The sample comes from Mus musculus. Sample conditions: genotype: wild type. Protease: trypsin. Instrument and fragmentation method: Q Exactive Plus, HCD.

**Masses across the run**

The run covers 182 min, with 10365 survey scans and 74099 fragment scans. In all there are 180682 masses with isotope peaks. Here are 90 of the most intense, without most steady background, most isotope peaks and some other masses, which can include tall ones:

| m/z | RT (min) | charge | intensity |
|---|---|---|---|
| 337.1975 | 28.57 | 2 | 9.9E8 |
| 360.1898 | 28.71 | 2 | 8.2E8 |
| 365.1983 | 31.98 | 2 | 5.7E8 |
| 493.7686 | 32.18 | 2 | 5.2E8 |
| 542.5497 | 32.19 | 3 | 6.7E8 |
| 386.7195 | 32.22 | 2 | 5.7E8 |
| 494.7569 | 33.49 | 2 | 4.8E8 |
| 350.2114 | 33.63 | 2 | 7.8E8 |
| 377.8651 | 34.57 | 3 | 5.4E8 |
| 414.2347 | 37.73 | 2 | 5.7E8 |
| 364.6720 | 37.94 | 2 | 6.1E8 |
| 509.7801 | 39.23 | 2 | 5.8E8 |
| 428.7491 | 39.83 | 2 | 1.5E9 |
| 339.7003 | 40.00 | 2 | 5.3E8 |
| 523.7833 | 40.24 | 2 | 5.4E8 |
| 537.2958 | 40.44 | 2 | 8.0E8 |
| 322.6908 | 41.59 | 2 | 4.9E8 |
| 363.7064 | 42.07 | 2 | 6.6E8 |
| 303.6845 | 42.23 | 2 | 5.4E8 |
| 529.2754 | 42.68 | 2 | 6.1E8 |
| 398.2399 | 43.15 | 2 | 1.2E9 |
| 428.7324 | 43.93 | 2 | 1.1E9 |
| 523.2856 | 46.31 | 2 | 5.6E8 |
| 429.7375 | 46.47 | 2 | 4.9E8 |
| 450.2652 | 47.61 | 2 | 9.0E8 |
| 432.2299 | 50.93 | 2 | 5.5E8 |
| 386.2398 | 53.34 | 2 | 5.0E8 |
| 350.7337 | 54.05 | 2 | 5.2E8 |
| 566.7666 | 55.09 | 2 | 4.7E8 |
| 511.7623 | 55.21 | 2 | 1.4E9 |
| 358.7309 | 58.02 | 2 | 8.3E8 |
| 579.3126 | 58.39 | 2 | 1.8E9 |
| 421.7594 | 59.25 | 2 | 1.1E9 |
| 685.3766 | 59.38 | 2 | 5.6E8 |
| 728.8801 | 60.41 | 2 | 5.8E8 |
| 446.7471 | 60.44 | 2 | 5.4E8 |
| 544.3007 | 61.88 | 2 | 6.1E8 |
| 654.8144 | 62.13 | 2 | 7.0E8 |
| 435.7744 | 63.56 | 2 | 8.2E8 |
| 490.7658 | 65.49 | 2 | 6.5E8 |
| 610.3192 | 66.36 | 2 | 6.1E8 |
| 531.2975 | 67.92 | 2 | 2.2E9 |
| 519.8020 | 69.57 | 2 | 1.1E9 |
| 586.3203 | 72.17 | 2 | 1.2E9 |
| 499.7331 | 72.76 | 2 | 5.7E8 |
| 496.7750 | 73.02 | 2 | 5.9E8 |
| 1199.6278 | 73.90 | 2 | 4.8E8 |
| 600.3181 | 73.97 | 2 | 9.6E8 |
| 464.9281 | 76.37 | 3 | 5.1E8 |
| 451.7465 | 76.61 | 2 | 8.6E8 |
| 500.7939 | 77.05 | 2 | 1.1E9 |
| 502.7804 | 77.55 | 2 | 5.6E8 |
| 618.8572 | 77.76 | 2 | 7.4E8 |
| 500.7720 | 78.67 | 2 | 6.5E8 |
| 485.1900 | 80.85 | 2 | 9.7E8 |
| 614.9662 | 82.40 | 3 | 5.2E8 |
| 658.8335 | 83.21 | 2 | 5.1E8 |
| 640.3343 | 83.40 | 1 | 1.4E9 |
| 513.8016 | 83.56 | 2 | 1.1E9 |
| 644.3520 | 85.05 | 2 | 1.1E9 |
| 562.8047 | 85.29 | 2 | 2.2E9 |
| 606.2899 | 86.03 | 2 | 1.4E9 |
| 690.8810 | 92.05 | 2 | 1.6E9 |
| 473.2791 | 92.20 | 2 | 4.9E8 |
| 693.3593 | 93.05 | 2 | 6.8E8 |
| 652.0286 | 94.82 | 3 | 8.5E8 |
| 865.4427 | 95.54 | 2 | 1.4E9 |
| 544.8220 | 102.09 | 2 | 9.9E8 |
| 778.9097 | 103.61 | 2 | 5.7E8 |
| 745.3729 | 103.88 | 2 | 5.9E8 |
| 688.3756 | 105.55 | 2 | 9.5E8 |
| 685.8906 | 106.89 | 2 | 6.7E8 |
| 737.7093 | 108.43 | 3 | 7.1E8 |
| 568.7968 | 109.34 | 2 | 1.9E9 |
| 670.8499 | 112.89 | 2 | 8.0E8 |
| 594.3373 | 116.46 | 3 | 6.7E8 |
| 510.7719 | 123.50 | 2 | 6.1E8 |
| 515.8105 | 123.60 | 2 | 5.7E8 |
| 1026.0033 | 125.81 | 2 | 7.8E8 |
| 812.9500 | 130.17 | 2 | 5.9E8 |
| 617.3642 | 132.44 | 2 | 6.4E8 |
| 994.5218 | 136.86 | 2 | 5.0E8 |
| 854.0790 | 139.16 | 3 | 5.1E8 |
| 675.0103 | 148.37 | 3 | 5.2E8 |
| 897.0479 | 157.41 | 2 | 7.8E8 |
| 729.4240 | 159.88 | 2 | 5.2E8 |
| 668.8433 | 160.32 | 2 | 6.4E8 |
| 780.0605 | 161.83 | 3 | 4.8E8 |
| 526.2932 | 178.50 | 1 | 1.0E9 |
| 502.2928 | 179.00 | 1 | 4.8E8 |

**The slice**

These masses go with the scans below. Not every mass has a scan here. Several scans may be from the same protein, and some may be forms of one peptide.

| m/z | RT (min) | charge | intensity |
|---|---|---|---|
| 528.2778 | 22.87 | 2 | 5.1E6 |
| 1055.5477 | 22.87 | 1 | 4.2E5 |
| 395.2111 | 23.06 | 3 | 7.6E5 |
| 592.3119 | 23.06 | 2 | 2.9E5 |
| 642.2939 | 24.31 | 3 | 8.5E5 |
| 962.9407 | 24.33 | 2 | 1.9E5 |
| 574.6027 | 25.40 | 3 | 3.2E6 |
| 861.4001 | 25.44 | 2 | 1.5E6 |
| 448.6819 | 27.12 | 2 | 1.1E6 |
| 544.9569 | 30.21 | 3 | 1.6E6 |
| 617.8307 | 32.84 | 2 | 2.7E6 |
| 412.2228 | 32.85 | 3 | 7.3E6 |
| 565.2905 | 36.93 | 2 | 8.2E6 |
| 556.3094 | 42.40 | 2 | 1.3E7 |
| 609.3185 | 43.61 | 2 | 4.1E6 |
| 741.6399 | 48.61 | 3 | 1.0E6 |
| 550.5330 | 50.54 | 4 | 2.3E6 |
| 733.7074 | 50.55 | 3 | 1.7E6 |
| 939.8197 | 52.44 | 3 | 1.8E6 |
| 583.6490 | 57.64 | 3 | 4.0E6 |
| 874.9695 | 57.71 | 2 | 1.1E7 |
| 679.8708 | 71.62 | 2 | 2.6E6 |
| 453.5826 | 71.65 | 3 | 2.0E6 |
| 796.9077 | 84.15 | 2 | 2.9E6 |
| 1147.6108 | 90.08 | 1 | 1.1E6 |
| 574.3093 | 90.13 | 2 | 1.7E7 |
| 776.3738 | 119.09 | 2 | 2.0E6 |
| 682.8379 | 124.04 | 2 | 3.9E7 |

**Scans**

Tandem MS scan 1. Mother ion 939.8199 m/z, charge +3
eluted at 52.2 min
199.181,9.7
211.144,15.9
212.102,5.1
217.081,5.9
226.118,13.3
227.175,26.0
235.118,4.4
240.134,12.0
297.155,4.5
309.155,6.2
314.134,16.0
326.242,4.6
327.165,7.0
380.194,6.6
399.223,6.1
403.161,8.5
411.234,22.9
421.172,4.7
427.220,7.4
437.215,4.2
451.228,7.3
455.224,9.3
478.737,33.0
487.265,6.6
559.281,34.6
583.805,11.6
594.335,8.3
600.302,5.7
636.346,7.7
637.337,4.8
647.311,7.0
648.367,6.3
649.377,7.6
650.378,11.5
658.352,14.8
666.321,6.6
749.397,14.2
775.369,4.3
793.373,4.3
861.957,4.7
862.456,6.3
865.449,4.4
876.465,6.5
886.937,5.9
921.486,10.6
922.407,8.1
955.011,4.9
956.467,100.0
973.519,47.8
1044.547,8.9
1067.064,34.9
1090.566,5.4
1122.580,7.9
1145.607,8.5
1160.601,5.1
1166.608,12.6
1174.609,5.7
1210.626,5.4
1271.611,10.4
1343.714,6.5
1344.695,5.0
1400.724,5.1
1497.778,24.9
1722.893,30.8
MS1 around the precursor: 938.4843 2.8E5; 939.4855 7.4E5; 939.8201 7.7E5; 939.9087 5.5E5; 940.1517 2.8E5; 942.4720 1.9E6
Assignments: 594.335: y6+, 876.465: y9+ +GPQ, 973.519: y10+ +P, 487.265: y10++, 1044.547: y11+ +A, 1145.607: y12+ +T, 1343.714: y14+ +PT, 1400.724: y15+ +G, 1497.778: y16+ +P, 749.397: y16++, 1722.893: y18+ +PQ, 861.957: y18++, 955.011: y19++ +K(+58.01), 1210.626: y25++, 327.165: b4+, 1122.580: y23-H2O++, 1166.608: y24-NH3++, 212.102: b3-H2O+, 309.155: b4-H2O+, 380.194: b5-H2O+, 451.228: b6-H2O+, 666.321: b8-H2O+, 226.118: int PAG, 240.134: int APA, 297.155: int QPA, 455.224: int PAASQ, 862.456: y18++ 13C
Peptide: GTAPAASQPAGK(+58.01)PQPGPTTAPGPQPAGPPR 40% or another sequence or form 60%
From: Protein bassoon (Bsn, O88737), if the peptide is right

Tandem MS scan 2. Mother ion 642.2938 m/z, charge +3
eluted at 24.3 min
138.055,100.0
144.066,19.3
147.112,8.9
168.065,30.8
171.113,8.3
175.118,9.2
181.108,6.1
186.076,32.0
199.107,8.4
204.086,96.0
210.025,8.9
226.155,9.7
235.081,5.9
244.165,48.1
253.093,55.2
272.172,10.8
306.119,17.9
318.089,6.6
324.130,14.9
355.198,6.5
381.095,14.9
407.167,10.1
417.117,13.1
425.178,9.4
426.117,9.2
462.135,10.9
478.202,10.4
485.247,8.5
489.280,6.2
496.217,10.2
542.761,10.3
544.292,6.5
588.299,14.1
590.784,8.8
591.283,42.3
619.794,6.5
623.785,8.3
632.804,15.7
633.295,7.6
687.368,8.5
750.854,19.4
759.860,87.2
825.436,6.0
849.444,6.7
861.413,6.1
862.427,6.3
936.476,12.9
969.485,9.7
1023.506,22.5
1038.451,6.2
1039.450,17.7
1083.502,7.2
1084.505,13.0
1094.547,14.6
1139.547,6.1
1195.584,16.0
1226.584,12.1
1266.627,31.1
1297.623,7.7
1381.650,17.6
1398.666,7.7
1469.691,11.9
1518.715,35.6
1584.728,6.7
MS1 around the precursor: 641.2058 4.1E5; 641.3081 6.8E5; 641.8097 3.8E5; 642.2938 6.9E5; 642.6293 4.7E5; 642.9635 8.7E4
Assignments: 175.118: y1+ +R, 489.280: y5+, 849.444: y9+, 936.476: y10+ +S, 1023.506: y11+ +S, 1094.547: y12+ +A, 1195.584: y13+ +T, 1266.627: y14+ +A, 1381.650: y15+ +D, 253.093: b2+ +HD, 324.130: b3+ +A, 425.178: b4+ +T, 496.217: b5+ +A, 235.081: b2-H2O+, 306.119: b3-H2O+, 407.167: b4-H2O+, 478.202: b5-H2O+, 138.055: HexNAc fragment, 144.066: HexNAc fragment, 168.065: HexNAc-2H2O, 186.076: HexNAc-H2O, 204.086: HexNAc, 759.860: Y0++, 1518.715: Y0+
Peptide: HDATASSSTTAAATAR, carrying O-linked sugar of composition HexNAc2 (+406.159 Da) at an undetermined site 90%
From: Protein bassoon (Bsn, O88737)

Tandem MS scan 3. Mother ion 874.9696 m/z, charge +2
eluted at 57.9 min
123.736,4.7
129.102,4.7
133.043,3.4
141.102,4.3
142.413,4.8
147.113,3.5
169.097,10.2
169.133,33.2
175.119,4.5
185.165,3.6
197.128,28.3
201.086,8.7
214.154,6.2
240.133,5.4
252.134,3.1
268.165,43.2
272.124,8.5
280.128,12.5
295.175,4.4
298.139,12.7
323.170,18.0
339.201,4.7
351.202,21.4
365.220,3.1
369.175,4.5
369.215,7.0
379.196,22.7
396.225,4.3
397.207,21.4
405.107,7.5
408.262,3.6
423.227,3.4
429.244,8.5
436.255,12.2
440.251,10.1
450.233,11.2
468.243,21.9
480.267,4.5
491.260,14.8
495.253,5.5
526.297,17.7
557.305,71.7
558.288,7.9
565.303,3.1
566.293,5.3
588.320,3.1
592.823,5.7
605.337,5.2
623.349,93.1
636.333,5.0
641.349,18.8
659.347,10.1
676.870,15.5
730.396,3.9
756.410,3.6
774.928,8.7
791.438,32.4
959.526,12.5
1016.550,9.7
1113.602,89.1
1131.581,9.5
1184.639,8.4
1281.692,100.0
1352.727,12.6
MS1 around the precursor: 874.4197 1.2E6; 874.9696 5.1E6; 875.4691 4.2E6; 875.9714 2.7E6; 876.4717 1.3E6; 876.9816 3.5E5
Assignments: 147.113: y1+ +K, 429.244: y4+ +PGQ, 526.297: y5+ +P, 623.349: y6+ +P, 791.438: y8+ +PA, 959.526: y10+ +PA, 480.267: y10++, 1016.550: y11+ +G, 1113.602: y12+ +P, 557.305: y12++, 1184.639: y13+ +A, 592.823: y13++, 1281.692: y14+ +P, 641.349: y14++, 1352.727: y15+ +A, 676.870: y15++, 774.928: y17++ +PV, 201.086: b2+ +EA, 298.139: b3+ +P, 397.207: b4+ +V, 468.243: b5+ +A, 636.333: b7+ +PA, 129.102: y1-H2O+, 423.227: y9-NH3++, 280.128: b3-H2O+, 379.196: b4-H2O+, 450.233: b5-H2O+, 369.215: a4+, 440.251: a5+, 141.102: int AP-CO, 169.097: int AP, 169.133: int PV-CO, 197.128: int PV, 240.133: int APA, 252.134: int PGP, 268.165: int APV, 323.170: int PAPG, 339.201: int APVA, 365.220: int PVAP, 436.255: int PVAPA, 491.260: int PAPGPA
Peptide: EAPVAPAPGPAPAPPPGQK 99%
From: Protein bassoon (Bsn, O88737)

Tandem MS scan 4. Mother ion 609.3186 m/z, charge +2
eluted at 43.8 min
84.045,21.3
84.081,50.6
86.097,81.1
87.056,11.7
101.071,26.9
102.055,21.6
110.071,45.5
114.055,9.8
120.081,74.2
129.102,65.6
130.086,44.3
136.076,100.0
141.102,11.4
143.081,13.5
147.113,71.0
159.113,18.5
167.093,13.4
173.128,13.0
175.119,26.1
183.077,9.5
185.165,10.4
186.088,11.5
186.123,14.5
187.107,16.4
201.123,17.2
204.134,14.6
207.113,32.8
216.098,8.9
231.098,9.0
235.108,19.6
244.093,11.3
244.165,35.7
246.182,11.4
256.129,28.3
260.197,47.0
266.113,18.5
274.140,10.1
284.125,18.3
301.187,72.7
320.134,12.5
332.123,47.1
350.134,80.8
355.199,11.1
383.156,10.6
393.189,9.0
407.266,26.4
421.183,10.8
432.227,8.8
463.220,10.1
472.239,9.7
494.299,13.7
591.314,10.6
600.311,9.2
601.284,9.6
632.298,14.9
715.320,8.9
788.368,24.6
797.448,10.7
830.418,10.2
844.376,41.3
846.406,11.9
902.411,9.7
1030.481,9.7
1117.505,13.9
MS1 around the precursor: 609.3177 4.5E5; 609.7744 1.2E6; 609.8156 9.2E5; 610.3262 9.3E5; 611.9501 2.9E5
Assignments: 147.113: y1+ +K, 244.165: y2+ +P, 797.448: y8+, 183.077: b2+ +(-17.03)-QA, 320.134: b3+ +H, 421.183: b4+ +T, 846.406: b9+, 129.102: y1-H2O+, 130.086: y1-NH3+, 355.199: y3-NH3+, 715.320: b8-H2O+, 84.045: a1+, 393.189: a4+, 600.311: p-H2O++, 256.129: int TGP, 84.081: imm. K-NH3, 86.097: imm. L/I, 101.071: imm. Q, 110.071: imm. H
Peptide: (-17.03)-QAHTGPSALQPK 99%
From: Protein bassoon (Bsn, O88737)

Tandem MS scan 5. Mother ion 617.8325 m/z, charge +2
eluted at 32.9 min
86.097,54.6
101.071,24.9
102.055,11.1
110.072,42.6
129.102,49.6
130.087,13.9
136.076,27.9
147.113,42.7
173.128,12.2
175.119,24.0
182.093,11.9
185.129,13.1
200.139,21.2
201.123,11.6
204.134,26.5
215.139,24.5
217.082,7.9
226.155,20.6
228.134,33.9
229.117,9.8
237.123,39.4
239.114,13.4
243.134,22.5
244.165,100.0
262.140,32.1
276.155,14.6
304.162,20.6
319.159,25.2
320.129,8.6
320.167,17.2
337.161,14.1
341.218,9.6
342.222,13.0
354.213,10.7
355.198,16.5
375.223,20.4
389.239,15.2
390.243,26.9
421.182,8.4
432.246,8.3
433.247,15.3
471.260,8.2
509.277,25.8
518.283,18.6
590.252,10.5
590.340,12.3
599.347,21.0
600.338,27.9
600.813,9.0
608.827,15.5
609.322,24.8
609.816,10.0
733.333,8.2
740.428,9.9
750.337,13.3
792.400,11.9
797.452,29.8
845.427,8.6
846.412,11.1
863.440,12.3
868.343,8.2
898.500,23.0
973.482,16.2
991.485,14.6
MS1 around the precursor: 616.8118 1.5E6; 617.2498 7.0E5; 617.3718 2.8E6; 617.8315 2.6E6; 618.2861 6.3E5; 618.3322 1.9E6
Relative to scan 4, this peptide measures about 17.03 Da heavier. Recurring here: that scan's y1+, y2+ and y8+. Shifted by that mass: scan 4's b3+ to 337.161, b9+ to 863.440.
Assignments: 147.113: y1+ +K, 244.165: y2+ +P, 740.428: y7+, 797.452: y8+ +G, 898.500: y9+ +T, 518.283: y10++ +H, 337.161: b3+ +QAH, 863.440: b9+, 129.102: y1-H2O+, 130.087: y1-NH3+, 226.155: y2-H2O+, 354.213: y3-H2O+, 355.198: y3-NH3+, 509.277: y10-H2O++, 182.093: b2-H2O+, 421.182: b4-NH3+, 733.333: b8-NH3+, 845.427: b9-H2O+, 846.412: b9-NH3+, 973.482: b10-H2O+, 101.071: a1+, 608.827: p-H2O++, 609.322: p-NH3++, 185.129: int AL, 239.114: int HT, 86.097: imm. L/I, 110.072: imm. H
Peptide: QAHTGPSALQPK 99%
From: Protein bassoon (Bsn, O88737)

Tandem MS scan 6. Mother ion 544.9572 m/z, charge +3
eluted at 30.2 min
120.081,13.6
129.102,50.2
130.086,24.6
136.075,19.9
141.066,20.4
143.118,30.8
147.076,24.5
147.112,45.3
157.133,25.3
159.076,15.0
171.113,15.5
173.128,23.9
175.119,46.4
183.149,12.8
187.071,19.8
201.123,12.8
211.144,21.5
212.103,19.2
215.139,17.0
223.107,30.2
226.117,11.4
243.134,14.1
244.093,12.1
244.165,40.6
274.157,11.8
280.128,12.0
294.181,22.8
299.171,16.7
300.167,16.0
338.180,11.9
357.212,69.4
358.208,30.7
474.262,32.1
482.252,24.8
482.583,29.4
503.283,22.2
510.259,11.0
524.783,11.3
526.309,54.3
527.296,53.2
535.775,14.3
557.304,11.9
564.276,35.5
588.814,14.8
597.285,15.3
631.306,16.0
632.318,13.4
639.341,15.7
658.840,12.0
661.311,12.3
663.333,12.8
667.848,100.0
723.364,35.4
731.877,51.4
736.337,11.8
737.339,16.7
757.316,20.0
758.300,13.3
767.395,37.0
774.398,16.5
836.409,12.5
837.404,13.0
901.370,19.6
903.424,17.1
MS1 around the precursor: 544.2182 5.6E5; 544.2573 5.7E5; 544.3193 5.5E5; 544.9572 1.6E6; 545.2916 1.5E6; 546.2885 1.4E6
Assignments: 175.119: y1+ +R, 557.304: y5+, 474.262: y8++ +PHR, 524.783: y9++ +T, 588.814: y10++ +Q, 639.341: y11++ +T, 667.848: y12++ +G, 731.877: y13++ +Q, 767.395: y14++ +A, 171.113: b2+ +VA, 299.171: b3+ +Q, 658.840: y12-H2O++, 723.364: y13-NH3++, 338.180: b4-H2O+, 903.424: b9-NH3+, 143.118: a2+
Peptide: VAQGTQTPHRPSTPR 99%
From: Protein bassoon (Bsn, O88737)

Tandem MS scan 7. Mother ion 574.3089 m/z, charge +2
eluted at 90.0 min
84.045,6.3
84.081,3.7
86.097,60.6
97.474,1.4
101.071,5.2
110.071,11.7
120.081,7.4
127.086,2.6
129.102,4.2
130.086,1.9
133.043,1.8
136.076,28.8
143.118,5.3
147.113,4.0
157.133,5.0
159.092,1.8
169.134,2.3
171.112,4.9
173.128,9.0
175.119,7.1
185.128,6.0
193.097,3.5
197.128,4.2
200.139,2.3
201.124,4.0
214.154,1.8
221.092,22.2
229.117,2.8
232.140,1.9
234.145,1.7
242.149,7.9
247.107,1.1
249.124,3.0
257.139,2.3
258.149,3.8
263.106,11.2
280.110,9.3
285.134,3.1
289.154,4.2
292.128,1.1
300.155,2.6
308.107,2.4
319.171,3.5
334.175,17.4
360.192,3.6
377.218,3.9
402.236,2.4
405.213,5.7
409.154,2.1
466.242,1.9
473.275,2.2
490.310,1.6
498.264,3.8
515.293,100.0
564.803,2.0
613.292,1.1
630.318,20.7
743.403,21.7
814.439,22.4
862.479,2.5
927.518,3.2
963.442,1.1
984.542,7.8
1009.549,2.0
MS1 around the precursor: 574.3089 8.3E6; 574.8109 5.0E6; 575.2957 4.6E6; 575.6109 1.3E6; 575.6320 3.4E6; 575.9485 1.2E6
Assignments: 175.119: y1+ +R, 232.140: y2+ +G, 319.171: y3+ +S, 515.293: y5+ +PV, 258.149: y5++, 630.318: y6+ +D, 743.403: y7+ +L, 814.439: y8+ +A, 927.518: y9+ +L, 984.542: y10+ +G, 221.092: b2+ +YG, 334.175: b3+ +L, 405.213: b4+ +A, 498.264: y5-NH3+, 613.292: y6-NH3+, 193.097: a2+, 377.218: a4+, 143.118: int GL-CO, 157.133: int LA-CO, 169.134: int PV-CO, 171.112: int GL, 185.128: int LA, 197.128: int PV, 201.124: int LD-CO, 229.117: int LD, 242.149: int GLA, 300.155: int ALD, 86.097: imm. L/I, 136.076: imm. Y
Peptide: YGLALDPVSGR 99%
From: Protein bassoon (Bsn, O88737)

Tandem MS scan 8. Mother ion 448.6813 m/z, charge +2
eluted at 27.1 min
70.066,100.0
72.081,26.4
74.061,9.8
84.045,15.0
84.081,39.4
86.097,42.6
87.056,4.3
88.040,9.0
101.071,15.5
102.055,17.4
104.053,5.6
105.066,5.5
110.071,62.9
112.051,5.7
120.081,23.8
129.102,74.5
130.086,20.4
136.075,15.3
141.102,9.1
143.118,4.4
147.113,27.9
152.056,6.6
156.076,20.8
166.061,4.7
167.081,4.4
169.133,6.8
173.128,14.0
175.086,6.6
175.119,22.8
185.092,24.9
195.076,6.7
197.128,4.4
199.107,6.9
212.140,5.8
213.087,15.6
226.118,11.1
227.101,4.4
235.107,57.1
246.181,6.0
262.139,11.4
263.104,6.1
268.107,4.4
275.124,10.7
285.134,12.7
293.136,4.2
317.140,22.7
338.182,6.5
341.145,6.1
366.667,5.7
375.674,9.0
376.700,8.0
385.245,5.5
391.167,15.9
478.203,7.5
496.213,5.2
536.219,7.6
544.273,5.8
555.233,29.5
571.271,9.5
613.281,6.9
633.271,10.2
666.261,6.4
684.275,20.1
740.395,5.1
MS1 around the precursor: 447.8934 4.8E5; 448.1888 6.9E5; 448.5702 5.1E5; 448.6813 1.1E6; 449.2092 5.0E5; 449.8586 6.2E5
Assignments: 175.119: y1+ +R, 338.182: y2+ +Y, 555.233: y4+ +GC(+57.02), 684.275: y5+ +E, 391.167: y6++ +P, 213.087: b2+ +DP, 666.261: y5-H2O+, 195.076: b2-H2O+, 88.040: a1+, 185.092: a2+, 70.066: imm. P, 84.045: imm. E-H2O, 102.055: imm. E, 136.075: imm. Y
Peptide: DPEGC(+57.02)YR 99%
From: Cytochrome c oxidase assembly factor 7 (Coa7, Q921H9)

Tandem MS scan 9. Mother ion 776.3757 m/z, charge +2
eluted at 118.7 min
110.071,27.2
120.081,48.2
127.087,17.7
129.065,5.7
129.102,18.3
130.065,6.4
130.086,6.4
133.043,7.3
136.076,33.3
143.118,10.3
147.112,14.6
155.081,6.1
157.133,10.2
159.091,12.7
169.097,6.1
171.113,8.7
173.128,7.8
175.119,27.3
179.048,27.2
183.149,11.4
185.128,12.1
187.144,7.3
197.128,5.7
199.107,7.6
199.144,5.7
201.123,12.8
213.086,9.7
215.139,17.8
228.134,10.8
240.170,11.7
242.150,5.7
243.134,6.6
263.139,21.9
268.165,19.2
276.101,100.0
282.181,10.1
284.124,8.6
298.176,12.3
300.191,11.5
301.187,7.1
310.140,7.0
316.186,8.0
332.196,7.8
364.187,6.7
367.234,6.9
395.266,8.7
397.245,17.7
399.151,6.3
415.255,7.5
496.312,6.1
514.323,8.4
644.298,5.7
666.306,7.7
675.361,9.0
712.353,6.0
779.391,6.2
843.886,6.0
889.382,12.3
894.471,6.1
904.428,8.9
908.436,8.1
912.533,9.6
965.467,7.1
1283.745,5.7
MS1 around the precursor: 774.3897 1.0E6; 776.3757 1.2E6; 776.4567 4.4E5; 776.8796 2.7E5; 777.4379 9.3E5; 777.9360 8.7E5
Assignments: 179.048: y1+ +C(+57.02), 276.101: y2+ +P, 644.298: y6+, 213.086: b2+ +DP, 399.151: b4+ +GE, 666.306: b7+ +PAV, 779.391: b8+ +L, 908.436: b9+ +E, 965.467: b10+ +G, 268.165: int PAV, 284.124: int PGE, 133.043: imm. C(cam)
Peptide: DPGEPAVLEGPTLPC(+57.02) 99%
From: Protein bassoon (Bsn, O88737)

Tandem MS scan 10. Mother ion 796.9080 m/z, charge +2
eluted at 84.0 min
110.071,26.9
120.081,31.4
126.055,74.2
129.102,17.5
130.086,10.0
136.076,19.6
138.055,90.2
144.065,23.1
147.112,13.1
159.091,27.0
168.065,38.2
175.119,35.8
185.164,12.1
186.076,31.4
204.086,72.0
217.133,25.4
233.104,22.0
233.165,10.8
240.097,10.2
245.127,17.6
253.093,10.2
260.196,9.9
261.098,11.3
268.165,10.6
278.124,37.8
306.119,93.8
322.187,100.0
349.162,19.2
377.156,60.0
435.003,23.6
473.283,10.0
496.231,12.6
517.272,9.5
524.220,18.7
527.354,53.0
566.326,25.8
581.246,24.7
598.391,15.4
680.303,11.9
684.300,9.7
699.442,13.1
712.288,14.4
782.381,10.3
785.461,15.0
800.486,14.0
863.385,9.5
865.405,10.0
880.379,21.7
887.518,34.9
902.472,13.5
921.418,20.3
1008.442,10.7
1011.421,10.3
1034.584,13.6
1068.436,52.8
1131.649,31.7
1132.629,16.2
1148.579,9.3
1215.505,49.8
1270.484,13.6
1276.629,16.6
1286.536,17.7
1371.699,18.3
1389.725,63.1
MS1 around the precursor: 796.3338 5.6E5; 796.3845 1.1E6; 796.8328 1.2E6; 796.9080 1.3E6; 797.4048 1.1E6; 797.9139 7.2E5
Assignments: 147.112: y1+ +K, 260.196: y2+ +I, 527.354: y5+ +PAV, 598.391: y6+ +A, 699.442: y7+ +T, 800.486: y8+ +T, 887.518: y9+ +S, 1034.584: y10+ +F, 1131.649: y11+ +P, 566.326: y11++, 863.385: b8+, 129.102: y1-H2O+, 130.086: y1-NH3+, 138.055: HexNAc fragment, 144.065: HexNAc fragment, 168.065: HexNAc-2H2O, 186.076: HexNAc-H2O, 204.086: HexNAc, 1389.725: Y0+, 268.165: int PAV, 120.081: imm. F
Peptide: EEPFSTTAPAVIK + O-linked sugar of composition HexNAc1 (+203.079 Da) (site open) 90%
From: Protein bassoon (Bsn, O88737)

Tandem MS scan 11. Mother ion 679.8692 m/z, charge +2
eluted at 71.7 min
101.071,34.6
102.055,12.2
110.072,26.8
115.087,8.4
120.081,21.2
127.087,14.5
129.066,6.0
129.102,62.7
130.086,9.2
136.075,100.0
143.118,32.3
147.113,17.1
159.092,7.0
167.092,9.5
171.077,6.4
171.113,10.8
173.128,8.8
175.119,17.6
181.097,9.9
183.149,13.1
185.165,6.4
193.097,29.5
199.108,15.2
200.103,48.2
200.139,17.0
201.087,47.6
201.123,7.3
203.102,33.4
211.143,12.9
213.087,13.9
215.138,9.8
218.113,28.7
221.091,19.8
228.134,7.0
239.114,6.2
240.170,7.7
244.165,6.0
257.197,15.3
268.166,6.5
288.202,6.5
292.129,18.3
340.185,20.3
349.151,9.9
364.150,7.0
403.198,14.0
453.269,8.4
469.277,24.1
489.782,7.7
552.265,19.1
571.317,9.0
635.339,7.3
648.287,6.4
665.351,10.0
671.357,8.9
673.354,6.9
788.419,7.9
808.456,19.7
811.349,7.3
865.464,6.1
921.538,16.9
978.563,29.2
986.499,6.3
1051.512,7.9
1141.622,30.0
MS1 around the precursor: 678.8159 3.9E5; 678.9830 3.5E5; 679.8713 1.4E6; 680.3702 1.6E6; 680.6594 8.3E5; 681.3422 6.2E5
Assignments: 218.113: y2+ +QA, 257.197: b2+ +KK, 469.277: b4+ +PD, 808.456: b7+ +PLE, 921.538: b8+ +I, 978.563: b9+ +G, 489.782: b9++, 1141.622: b10+ +Y, 571.317: b10++, 635.339: b11++ +Q, 200.103: y2-H2O+, 201.087: y2-NH3+, 364.150: y3-NH3+, 240.170: b2-NH3+, 671.357: p-NH3++, 340.185: int PLE, 349.151: int GYQ, 453.269: int PLEI, 552.265: int PDPLE, 665.351: int PDPLEI, 673.354: int PLEIGY, 101.071: imm. Q, 102.055: imm. E, 136.075: imm. Y
Peptide: KKPDPLEIGYQA 99%
From: Protein bassoon (Bsn, O88737)

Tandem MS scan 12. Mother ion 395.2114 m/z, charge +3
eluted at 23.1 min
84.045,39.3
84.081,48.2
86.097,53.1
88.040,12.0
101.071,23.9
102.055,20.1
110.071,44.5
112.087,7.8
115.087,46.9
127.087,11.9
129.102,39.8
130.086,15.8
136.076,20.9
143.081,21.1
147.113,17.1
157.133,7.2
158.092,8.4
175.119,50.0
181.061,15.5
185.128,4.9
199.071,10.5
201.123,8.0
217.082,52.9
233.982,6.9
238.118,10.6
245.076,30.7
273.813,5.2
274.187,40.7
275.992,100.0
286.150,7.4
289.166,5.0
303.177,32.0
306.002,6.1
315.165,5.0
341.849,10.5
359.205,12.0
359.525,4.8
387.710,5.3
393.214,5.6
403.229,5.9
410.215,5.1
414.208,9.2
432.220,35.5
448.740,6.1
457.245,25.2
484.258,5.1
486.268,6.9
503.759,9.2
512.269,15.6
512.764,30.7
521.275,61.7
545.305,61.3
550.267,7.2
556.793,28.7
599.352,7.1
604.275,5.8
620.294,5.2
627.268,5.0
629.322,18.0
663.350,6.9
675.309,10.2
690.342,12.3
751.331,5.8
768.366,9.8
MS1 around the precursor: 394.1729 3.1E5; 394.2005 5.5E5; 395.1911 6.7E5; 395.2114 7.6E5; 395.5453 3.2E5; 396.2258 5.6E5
Assignments: 175.119: y1+ +R, 274.187: y2+ +V, 403.229: y3+ +E, 629.322: y5+ +PE, 315.165: y5++, 393.214: y6++ +R, 457.245: y7++ +Q, 521.275: y8++ +Q, 556.793: y9++ +A, 143.081: b2+ +AA, 158.092: y1-NH3+, 512.269: y8-H2O++, 512.764: y8-NH3++, 115.087: a2+, 84.045: imm. E-H2O, 101.071: imm. Q, 102.055: imm. E, 112.087: imm. R-NH3
Peptide: AAQQRPEEVR 99%
From: Dipeptidyl peptidase 3 (Dpp3, Q99KK7)

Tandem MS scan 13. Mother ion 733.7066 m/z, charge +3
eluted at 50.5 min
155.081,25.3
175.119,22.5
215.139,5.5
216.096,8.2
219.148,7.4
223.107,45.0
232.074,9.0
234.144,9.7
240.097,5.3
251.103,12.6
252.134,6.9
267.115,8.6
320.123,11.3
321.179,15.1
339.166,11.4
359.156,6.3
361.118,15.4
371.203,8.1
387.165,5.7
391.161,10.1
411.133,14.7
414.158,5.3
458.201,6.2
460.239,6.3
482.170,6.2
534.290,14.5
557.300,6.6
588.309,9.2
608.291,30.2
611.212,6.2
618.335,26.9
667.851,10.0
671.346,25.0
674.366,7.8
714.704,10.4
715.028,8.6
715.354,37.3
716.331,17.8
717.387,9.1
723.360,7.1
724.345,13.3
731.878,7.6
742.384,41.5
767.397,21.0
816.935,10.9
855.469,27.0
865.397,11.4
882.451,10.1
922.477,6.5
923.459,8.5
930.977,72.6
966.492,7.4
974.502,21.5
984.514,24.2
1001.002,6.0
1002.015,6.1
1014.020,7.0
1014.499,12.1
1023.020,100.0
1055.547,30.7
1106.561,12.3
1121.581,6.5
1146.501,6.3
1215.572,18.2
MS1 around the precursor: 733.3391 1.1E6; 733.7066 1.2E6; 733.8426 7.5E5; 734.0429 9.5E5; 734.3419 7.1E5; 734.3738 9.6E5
Against scan 6, the neutral mass is about 566.25 Da heavier. The peaks in common include scan 6's y1+, y5+, y12++, y13++ and y14++.
Assignments: 175.119: y1+ +R, 557.300: y5+, 667.851: y12++, 731.878: y13++ +Q, 767.397: y14++ +A, 816.935: y15++ +V, 882.451: y16++ +M, 930.977: y17++ +P, 974.502: y18++ +S, 1023.020: y19++ +P, 714.704: y20+++ +P, 155.081: b2+ +GP, 252.134: b3+ +P, 339.166: b4+ +S, 723.360: y13-NH3++, 1014.020: y19-H2O++, 1014.499: y19-NH3++
Peptide: GPPSPMVAQGTQTPHRPSTPR 99%
From: Protein bassoon (Bsn, O88737)

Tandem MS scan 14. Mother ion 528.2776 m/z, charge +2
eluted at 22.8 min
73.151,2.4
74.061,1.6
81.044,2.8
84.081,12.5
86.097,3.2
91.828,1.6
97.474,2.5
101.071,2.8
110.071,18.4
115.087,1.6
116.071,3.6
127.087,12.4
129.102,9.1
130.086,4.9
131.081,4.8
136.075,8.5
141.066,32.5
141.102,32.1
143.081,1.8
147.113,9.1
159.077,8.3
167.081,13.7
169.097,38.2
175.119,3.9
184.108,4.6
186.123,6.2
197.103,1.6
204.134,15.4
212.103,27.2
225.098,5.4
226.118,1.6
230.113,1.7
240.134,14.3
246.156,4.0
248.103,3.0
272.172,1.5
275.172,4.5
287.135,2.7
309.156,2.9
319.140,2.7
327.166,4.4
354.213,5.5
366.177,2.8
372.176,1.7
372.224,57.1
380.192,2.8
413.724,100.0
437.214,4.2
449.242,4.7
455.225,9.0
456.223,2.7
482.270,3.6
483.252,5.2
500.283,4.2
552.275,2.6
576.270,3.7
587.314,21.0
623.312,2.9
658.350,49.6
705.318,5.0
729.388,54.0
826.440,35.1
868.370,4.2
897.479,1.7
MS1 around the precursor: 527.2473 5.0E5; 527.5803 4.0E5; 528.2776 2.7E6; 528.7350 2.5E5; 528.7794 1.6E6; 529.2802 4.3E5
Assignments: 147.113: y1+ +K, 204.134: y2+ +G, 275.172: y3+ +A, 372.224: y4+ +P, 500.283: y5+ +Q, 587.314: y6+ +S, 658.350: y7+ +A, 729.388: y8+ +A, 826.440: y9+ +P, 413.724: y9++, 897.479: y10+ +A, 449.242: y10++, 159.077: b2+ +GT, 230.113: b3+ +A, 327.166: b4+ +P, 129.102: y1-H2O+, 130.086: y1-NH3+, 186.123: y2-H2O+, 354.213: y4-H2O+, 483.252: y5-NH3+, 141.066: b2-H2O+, 212.103: b3-H2O+, 309.156: b4-H2O+, 380.192: b5-H2O+, 131.081: a2+, 115.087: int AA-CO, 141.102: int AP-CO, 143.081: int AA, 169.097: int AP, 226.118: int QP, 240.134: int APA, 287.135: int ASQ, 455.225: int PAASQ, 552.275: int PAASQP, 74.061: imm. T, 84.081: imm. K-NH3, 101.071: imm. Q
Peptide: GTAPAASQPAGK 99%
From: Protein bassoon (Bsn, O88737)

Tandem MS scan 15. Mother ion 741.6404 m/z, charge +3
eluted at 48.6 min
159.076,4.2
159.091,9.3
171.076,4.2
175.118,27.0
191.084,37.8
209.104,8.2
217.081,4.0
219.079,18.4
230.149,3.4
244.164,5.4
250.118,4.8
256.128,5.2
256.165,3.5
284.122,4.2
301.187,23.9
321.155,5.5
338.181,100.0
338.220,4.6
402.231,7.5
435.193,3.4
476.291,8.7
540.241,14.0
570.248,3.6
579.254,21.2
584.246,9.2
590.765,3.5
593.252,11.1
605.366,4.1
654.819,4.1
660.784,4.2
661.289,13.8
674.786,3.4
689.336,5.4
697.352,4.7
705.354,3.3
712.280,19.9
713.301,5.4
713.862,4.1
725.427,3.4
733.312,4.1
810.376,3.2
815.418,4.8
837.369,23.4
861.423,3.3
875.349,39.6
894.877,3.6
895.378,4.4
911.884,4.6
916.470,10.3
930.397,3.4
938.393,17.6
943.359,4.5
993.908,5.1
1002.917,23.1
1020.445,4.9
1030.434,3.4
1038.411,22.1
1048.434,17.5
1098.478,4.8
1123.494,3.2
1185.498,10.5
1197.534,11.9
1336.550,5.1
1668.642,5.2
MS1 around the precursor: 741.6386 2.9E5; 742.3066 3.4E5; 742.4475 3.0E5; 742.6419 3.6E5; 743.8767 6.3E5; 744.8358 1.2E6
Assignments: 175.118: y1+ +R, 338.181: y2+ +Y, 540.241: y4+ +SD, 712.280: y6+ +GD, 875.349: y7+ +Y, 1038.411: y8+ +Y, 837.369: y14++, 894.877: y15++ +N(+0.98), 938.393: y16++ +S, 1002.917: y17++ +E, 219.079: b2+ +SM, 1048.434: b10+, 1185.498: b11+ +H, 593.252: b11++, 674.786: b12++ +Y, 943.359: b17++, 321.155: y2-NH3+, 435.193: y3-H2O+, 993.908: y17-H2O++, 1030.434: b10-H2O+, 584.246: b11-H2O++, 191.084: a2+, 217.081: int ES, 895.378: y15++ 13C
Peptide: SMESN(+0.98)GRPSTHYYGDSDYR 99%
From: Protein bassoon (Bsn, O88737)

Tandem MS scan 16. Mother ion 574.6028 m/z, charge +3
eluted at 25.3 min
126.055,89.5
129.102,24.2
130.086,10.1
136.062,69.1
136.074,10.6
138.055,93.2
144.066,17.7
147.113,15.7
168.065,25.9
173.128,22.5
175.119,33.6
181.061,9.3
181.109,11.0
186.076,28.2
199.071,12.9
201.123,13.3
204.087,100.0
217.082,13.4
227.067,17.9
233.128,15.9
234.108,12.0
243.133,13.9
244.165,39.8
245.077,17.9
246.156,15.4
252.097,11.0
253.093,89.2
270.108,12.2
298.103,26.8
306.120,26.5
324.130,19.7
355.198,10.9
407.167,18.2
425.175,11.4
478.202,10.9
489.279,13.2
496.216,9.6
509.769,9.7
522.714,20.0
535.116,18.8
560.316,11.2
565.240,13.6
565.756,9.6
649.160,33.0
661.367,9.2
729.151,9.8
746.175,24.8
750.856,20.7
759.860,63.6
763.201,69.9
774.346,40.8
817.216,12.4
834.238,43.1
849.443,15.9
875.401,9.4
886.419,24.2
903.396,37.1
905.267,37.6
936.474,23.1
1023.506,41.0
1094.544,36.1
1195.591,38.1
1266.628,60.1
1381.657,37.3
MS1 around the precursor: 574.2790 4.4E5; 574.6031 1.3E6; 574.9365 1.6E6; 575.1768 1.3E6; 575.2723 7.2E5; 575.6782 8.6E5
Assignments: 175.119: y1+ +R, 246.156: y2+ +A, 489.279: y5+ +AAT, 560.316: y6+ +A, 661.367: y7+ +T, 849.443: y9+ +ST, 936.474: y10+ +S, 1023.506: y11+ +S, 1094.544: y12+ +A, 1195.591: y13+ +T, 1266.628: y14+ +A, 1381.657: y15+ +D, 253.093: b2+ +HD, 324.130: b3+ +A, 425.175: b4+ +T, 496.216: b5+ +A, 306.120: b3-H2O+, 407.167: b4-H2O+, 478.202: b5-H2O+, 565.240: b6-H2O+, 138.055: HexNAc fragment, 144.066: HexNAc fragment, 168.065: HexNAc-2H2O, 186.076: HexNAc-H2O, 204.087: HexNAc, 759.860: Y0++
Peptide: HDATASSSTTAAATAR, carrying O-linked sugar of composition HexNAc1 (+203.079 Da) at an undetermined site 90%
From: Protein bassoon (Bsn, O88737)

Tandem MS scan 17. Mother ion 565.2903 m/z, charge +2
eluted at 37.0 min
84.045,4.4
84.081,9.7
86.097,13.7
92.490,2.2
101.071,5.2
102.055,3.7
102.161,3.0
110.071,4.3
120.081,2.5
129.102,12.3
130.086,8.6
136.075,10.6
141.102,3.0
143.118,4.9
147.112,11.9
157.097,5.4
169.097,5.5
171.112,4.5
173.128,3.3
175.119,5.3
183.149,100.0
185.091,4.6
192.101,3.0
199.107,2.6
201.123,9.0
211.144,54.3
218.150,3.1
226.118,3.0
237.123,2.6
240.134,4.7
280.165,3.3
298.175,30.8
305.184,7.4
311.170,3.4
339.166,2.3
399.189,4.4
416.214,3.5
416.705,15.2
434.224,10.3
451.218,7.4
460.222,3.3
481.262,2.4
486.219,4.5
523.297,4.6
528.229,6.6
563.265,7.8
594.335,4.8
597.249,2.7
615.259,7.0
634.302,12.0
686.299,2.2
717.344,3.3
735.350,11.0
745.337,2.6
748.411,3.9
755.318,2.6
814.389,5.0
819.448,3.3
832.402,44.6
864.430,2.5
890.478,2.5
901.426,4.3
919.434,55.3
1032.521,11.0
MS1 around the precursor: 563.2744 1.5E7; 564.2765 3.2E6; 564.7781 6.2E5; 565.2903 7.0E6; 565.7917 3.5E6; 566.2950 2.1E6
Assignments: 147.112: y1+ +K, 218.150: y2+ +A, 305.184: y3+ +S, 434.224: y4+ +E, 563.265: y5+ +E, 634.302: y6+ +A, 735.350: y7+ +T, 832.402: y8+ +P, 416.705: y8++, 919.434: y9+ +S, 460.222: y9++, 1032.521: y10+ +L, 211.144: b2+ +PL, 298.175: b3+ +S, 129.102: y1-H2O+, 130.086: y1-NH3+, 201.123: y2-NH3+, 416.214: y4-H2O+, 717.344: y7-H2O+, 814.389: y8-H2O+, 901.426: y9-H2O+, 451.218: y9-H2O++, 280.165: b3-H2O+, 183.149: a2+, 157.097: int SP-CO, 171.112: int PT-CO, 185.091: int SP, 199.107: int PT, 399.189: int PTAE, 528.229: int PTAEE, 615.259: int PTAEES, 84.045: imm. E-H2O, 84.081: imm. K-NH3, 86.097: imm. L/I, 102.055: imm. E
Peptide: PLSPTAEESAK 99%
From: Protein bassoon (Bsn, O88737)

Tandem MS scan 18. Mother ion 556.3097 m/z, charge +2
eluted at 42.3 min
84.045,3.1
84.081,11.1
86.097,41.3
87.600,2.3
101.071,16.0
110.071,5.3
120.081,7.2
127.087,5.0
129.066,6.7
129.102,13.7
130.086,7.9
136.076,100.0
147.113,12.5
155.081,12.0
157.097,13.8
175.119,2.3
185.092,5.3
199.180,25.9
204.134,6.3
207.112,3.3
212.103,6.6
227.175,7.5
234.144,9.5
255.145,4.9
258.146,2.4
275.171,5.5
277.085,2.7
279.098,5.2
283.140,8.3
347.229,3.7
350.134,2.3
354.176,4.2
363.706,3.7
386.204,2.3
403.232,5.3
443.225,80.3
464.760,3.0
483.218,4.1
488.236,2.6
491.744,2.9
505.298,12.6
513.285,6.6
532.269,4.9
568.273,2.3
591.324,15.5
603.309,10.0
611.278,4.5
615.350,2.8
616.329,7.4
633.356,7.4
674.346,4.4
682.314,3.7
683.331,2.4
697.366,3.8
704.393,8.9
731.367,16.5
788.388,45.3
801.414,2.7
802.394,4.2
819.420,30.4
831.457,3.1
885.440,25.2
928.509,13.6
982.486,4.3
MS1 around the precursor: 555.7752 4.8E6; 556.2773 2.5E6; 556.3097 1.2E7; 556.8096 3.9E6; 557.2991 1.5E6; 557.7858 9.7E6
Assignments: 147.113: y1+ +K, 204.134: y2+ +G, 275.171: y3+ +A, 403.232: y4+ +Q, 532.269: y5+ +E, 603.309: y6+ +A, 674.346: y7+ +A, 731.367: y8+ +G, 788.388: y9+ +G, 885.440: y10+ +P, 443.225: y10++, 227.175: b2+ +IL, 129.102: y1-H2O+, 130.086: y1-NH3+, 258.146: y3-NH3+, 386.204: y4-NH3+, 199.180: a2+, 127.087: int PG-CO, 155.081: int PG, 212.103: int PGG, 283.140: int PGGA, 354.176: int PGGAA, 483.218: int PGGAAE, 84.045: imm. E-H2O, 84.081: imm. K-NH3, 86.097: imm. L/I, 101.071: imm. Q
Peptide: ILPGGAAEQAGK 99%
From: Protein bassoon (Bsn, O88737)
Probably mixed in: GAYDAQGTLSK/2 at m/z 555.78, with 129.066: b2+, 234.144: y2+, 347.229: y3+, 505.298: y5+, 633.356: y6+, 704.393: y7+, 819.420: y8+, 982.486: y9+

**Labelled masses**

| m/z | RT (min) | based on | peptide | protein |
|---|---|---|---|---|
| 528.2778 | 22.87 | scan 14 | GTAPAASQPAGK | Bsn |
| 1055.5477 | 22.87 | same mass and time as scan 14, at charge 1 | GTAPAASQPAGK | Bsn |
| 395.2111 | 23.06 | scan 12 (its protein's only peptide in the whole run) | AAQQRPEEVR | Dpp3 (rests on one peptide) |
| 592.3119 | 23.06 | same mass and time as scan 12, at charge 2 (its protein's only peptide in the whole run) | AAQQRPEEVR | Dpp3 (rests on one peptide) |
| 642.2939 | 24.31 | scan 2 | HDATASSSTTAAATAR + O-linked sugar of composition HexNAc2 (+406.159 Da) (site open) | Bsn |
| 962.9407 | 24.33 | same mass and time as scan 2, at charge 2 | HDATASSSTTAAATAR + O-linked sugar of composition HexNAc2 (+406.159 Da) (site open) | Bsn |
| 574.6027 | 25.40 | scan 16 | HDATASSSTTAAATAR + O-linked sugar of composition HexNAc1 (+203.079 Da) (site open) | Bsn |
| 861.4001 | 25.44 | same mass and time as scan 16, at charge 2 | HDATASSSTTAAATAR plus O-linked sugar of composition HexNAc1 (+203.079 Da), site not determined | Bsn |
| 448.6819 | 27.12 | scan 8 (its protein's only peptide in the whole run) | DPEGC(+57.02)YR | Coa7 (rests on one peptide) |
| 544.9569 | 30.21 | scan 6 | VAQGTQTPHRPSTPR | Bsn |
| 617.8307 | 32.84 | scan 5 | QAHTGPSALQPK | Bsn |
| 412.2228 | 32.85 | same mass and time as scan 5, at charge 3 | QAHTGPSALQPK | Bsn |
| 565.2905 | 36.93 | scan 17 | PLSPTAEESAK | Bsn |
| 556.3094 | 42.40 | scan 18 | ILPGGAAEQAGK | Bsn |
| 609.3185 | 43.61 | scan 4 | (-17.03)-QAHTGPSALQPK | Bsn |
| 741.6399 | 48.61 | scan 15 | SMESN(+0.98)GRPSTHYYGDSDYR | Bsn |
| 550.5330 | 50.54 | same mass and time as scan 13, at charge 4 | GPPSPMVAQGTQTPHRPSTPR | Bsn |
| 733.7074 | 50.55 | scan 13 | GPPSPMVAQGTQTPHRPSTPR | Bsn |
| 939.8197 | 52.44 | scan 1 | GTAPAASQPAGK(+58.01)PQPGPTTAPGPQPAGPPR (only a guess) | Bsn, if the peptide is right |
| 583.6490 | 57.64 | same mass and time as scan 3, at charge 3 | EAPVAPAPGPAPAPPPGQK | Bsn |
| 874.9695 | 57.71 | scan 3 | EAPVAPAPGPAPAPPPGQK | Bsn |
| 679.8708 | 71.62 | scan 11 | KKPDPLEIGYQA | Bsn |
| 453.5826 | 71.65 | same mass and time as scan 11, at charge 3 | KKPDPLEIGYQA | Bsn |
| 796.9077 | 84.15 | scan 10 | EEPFSTTAPAVIK with O-linked sugar of composition HexNAc1 (+203.079 Da); the site is not settled | Bsn |
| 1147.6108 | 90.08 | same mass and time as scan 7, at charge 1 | YGLALDPVSGR | Bsn |
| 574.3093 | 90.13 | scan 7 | YGLALDPVSGR | Bsn |
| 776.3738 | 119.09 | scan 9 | DPGEPAVLEGPTLPC(+57.02) | Bsn |
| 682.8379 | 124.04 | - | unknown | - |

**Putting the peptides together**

- Scans 2, 3, 4, 5, 6, 7, 9, 10, 11, 13, 14, 15, 16, 17 and 18: 13 peptides of Protein bassoon (Bsn, O88737). These scans cover residues 1527-1547, 1699-1709, 2312-2343, 2653-2668, 2770-2781, 2864-2874, 3278-3292, 3317-3335, 3736-3747, 3824-3835 and 3915-3926 of its 3942 residues. Scan 1 may belong here too.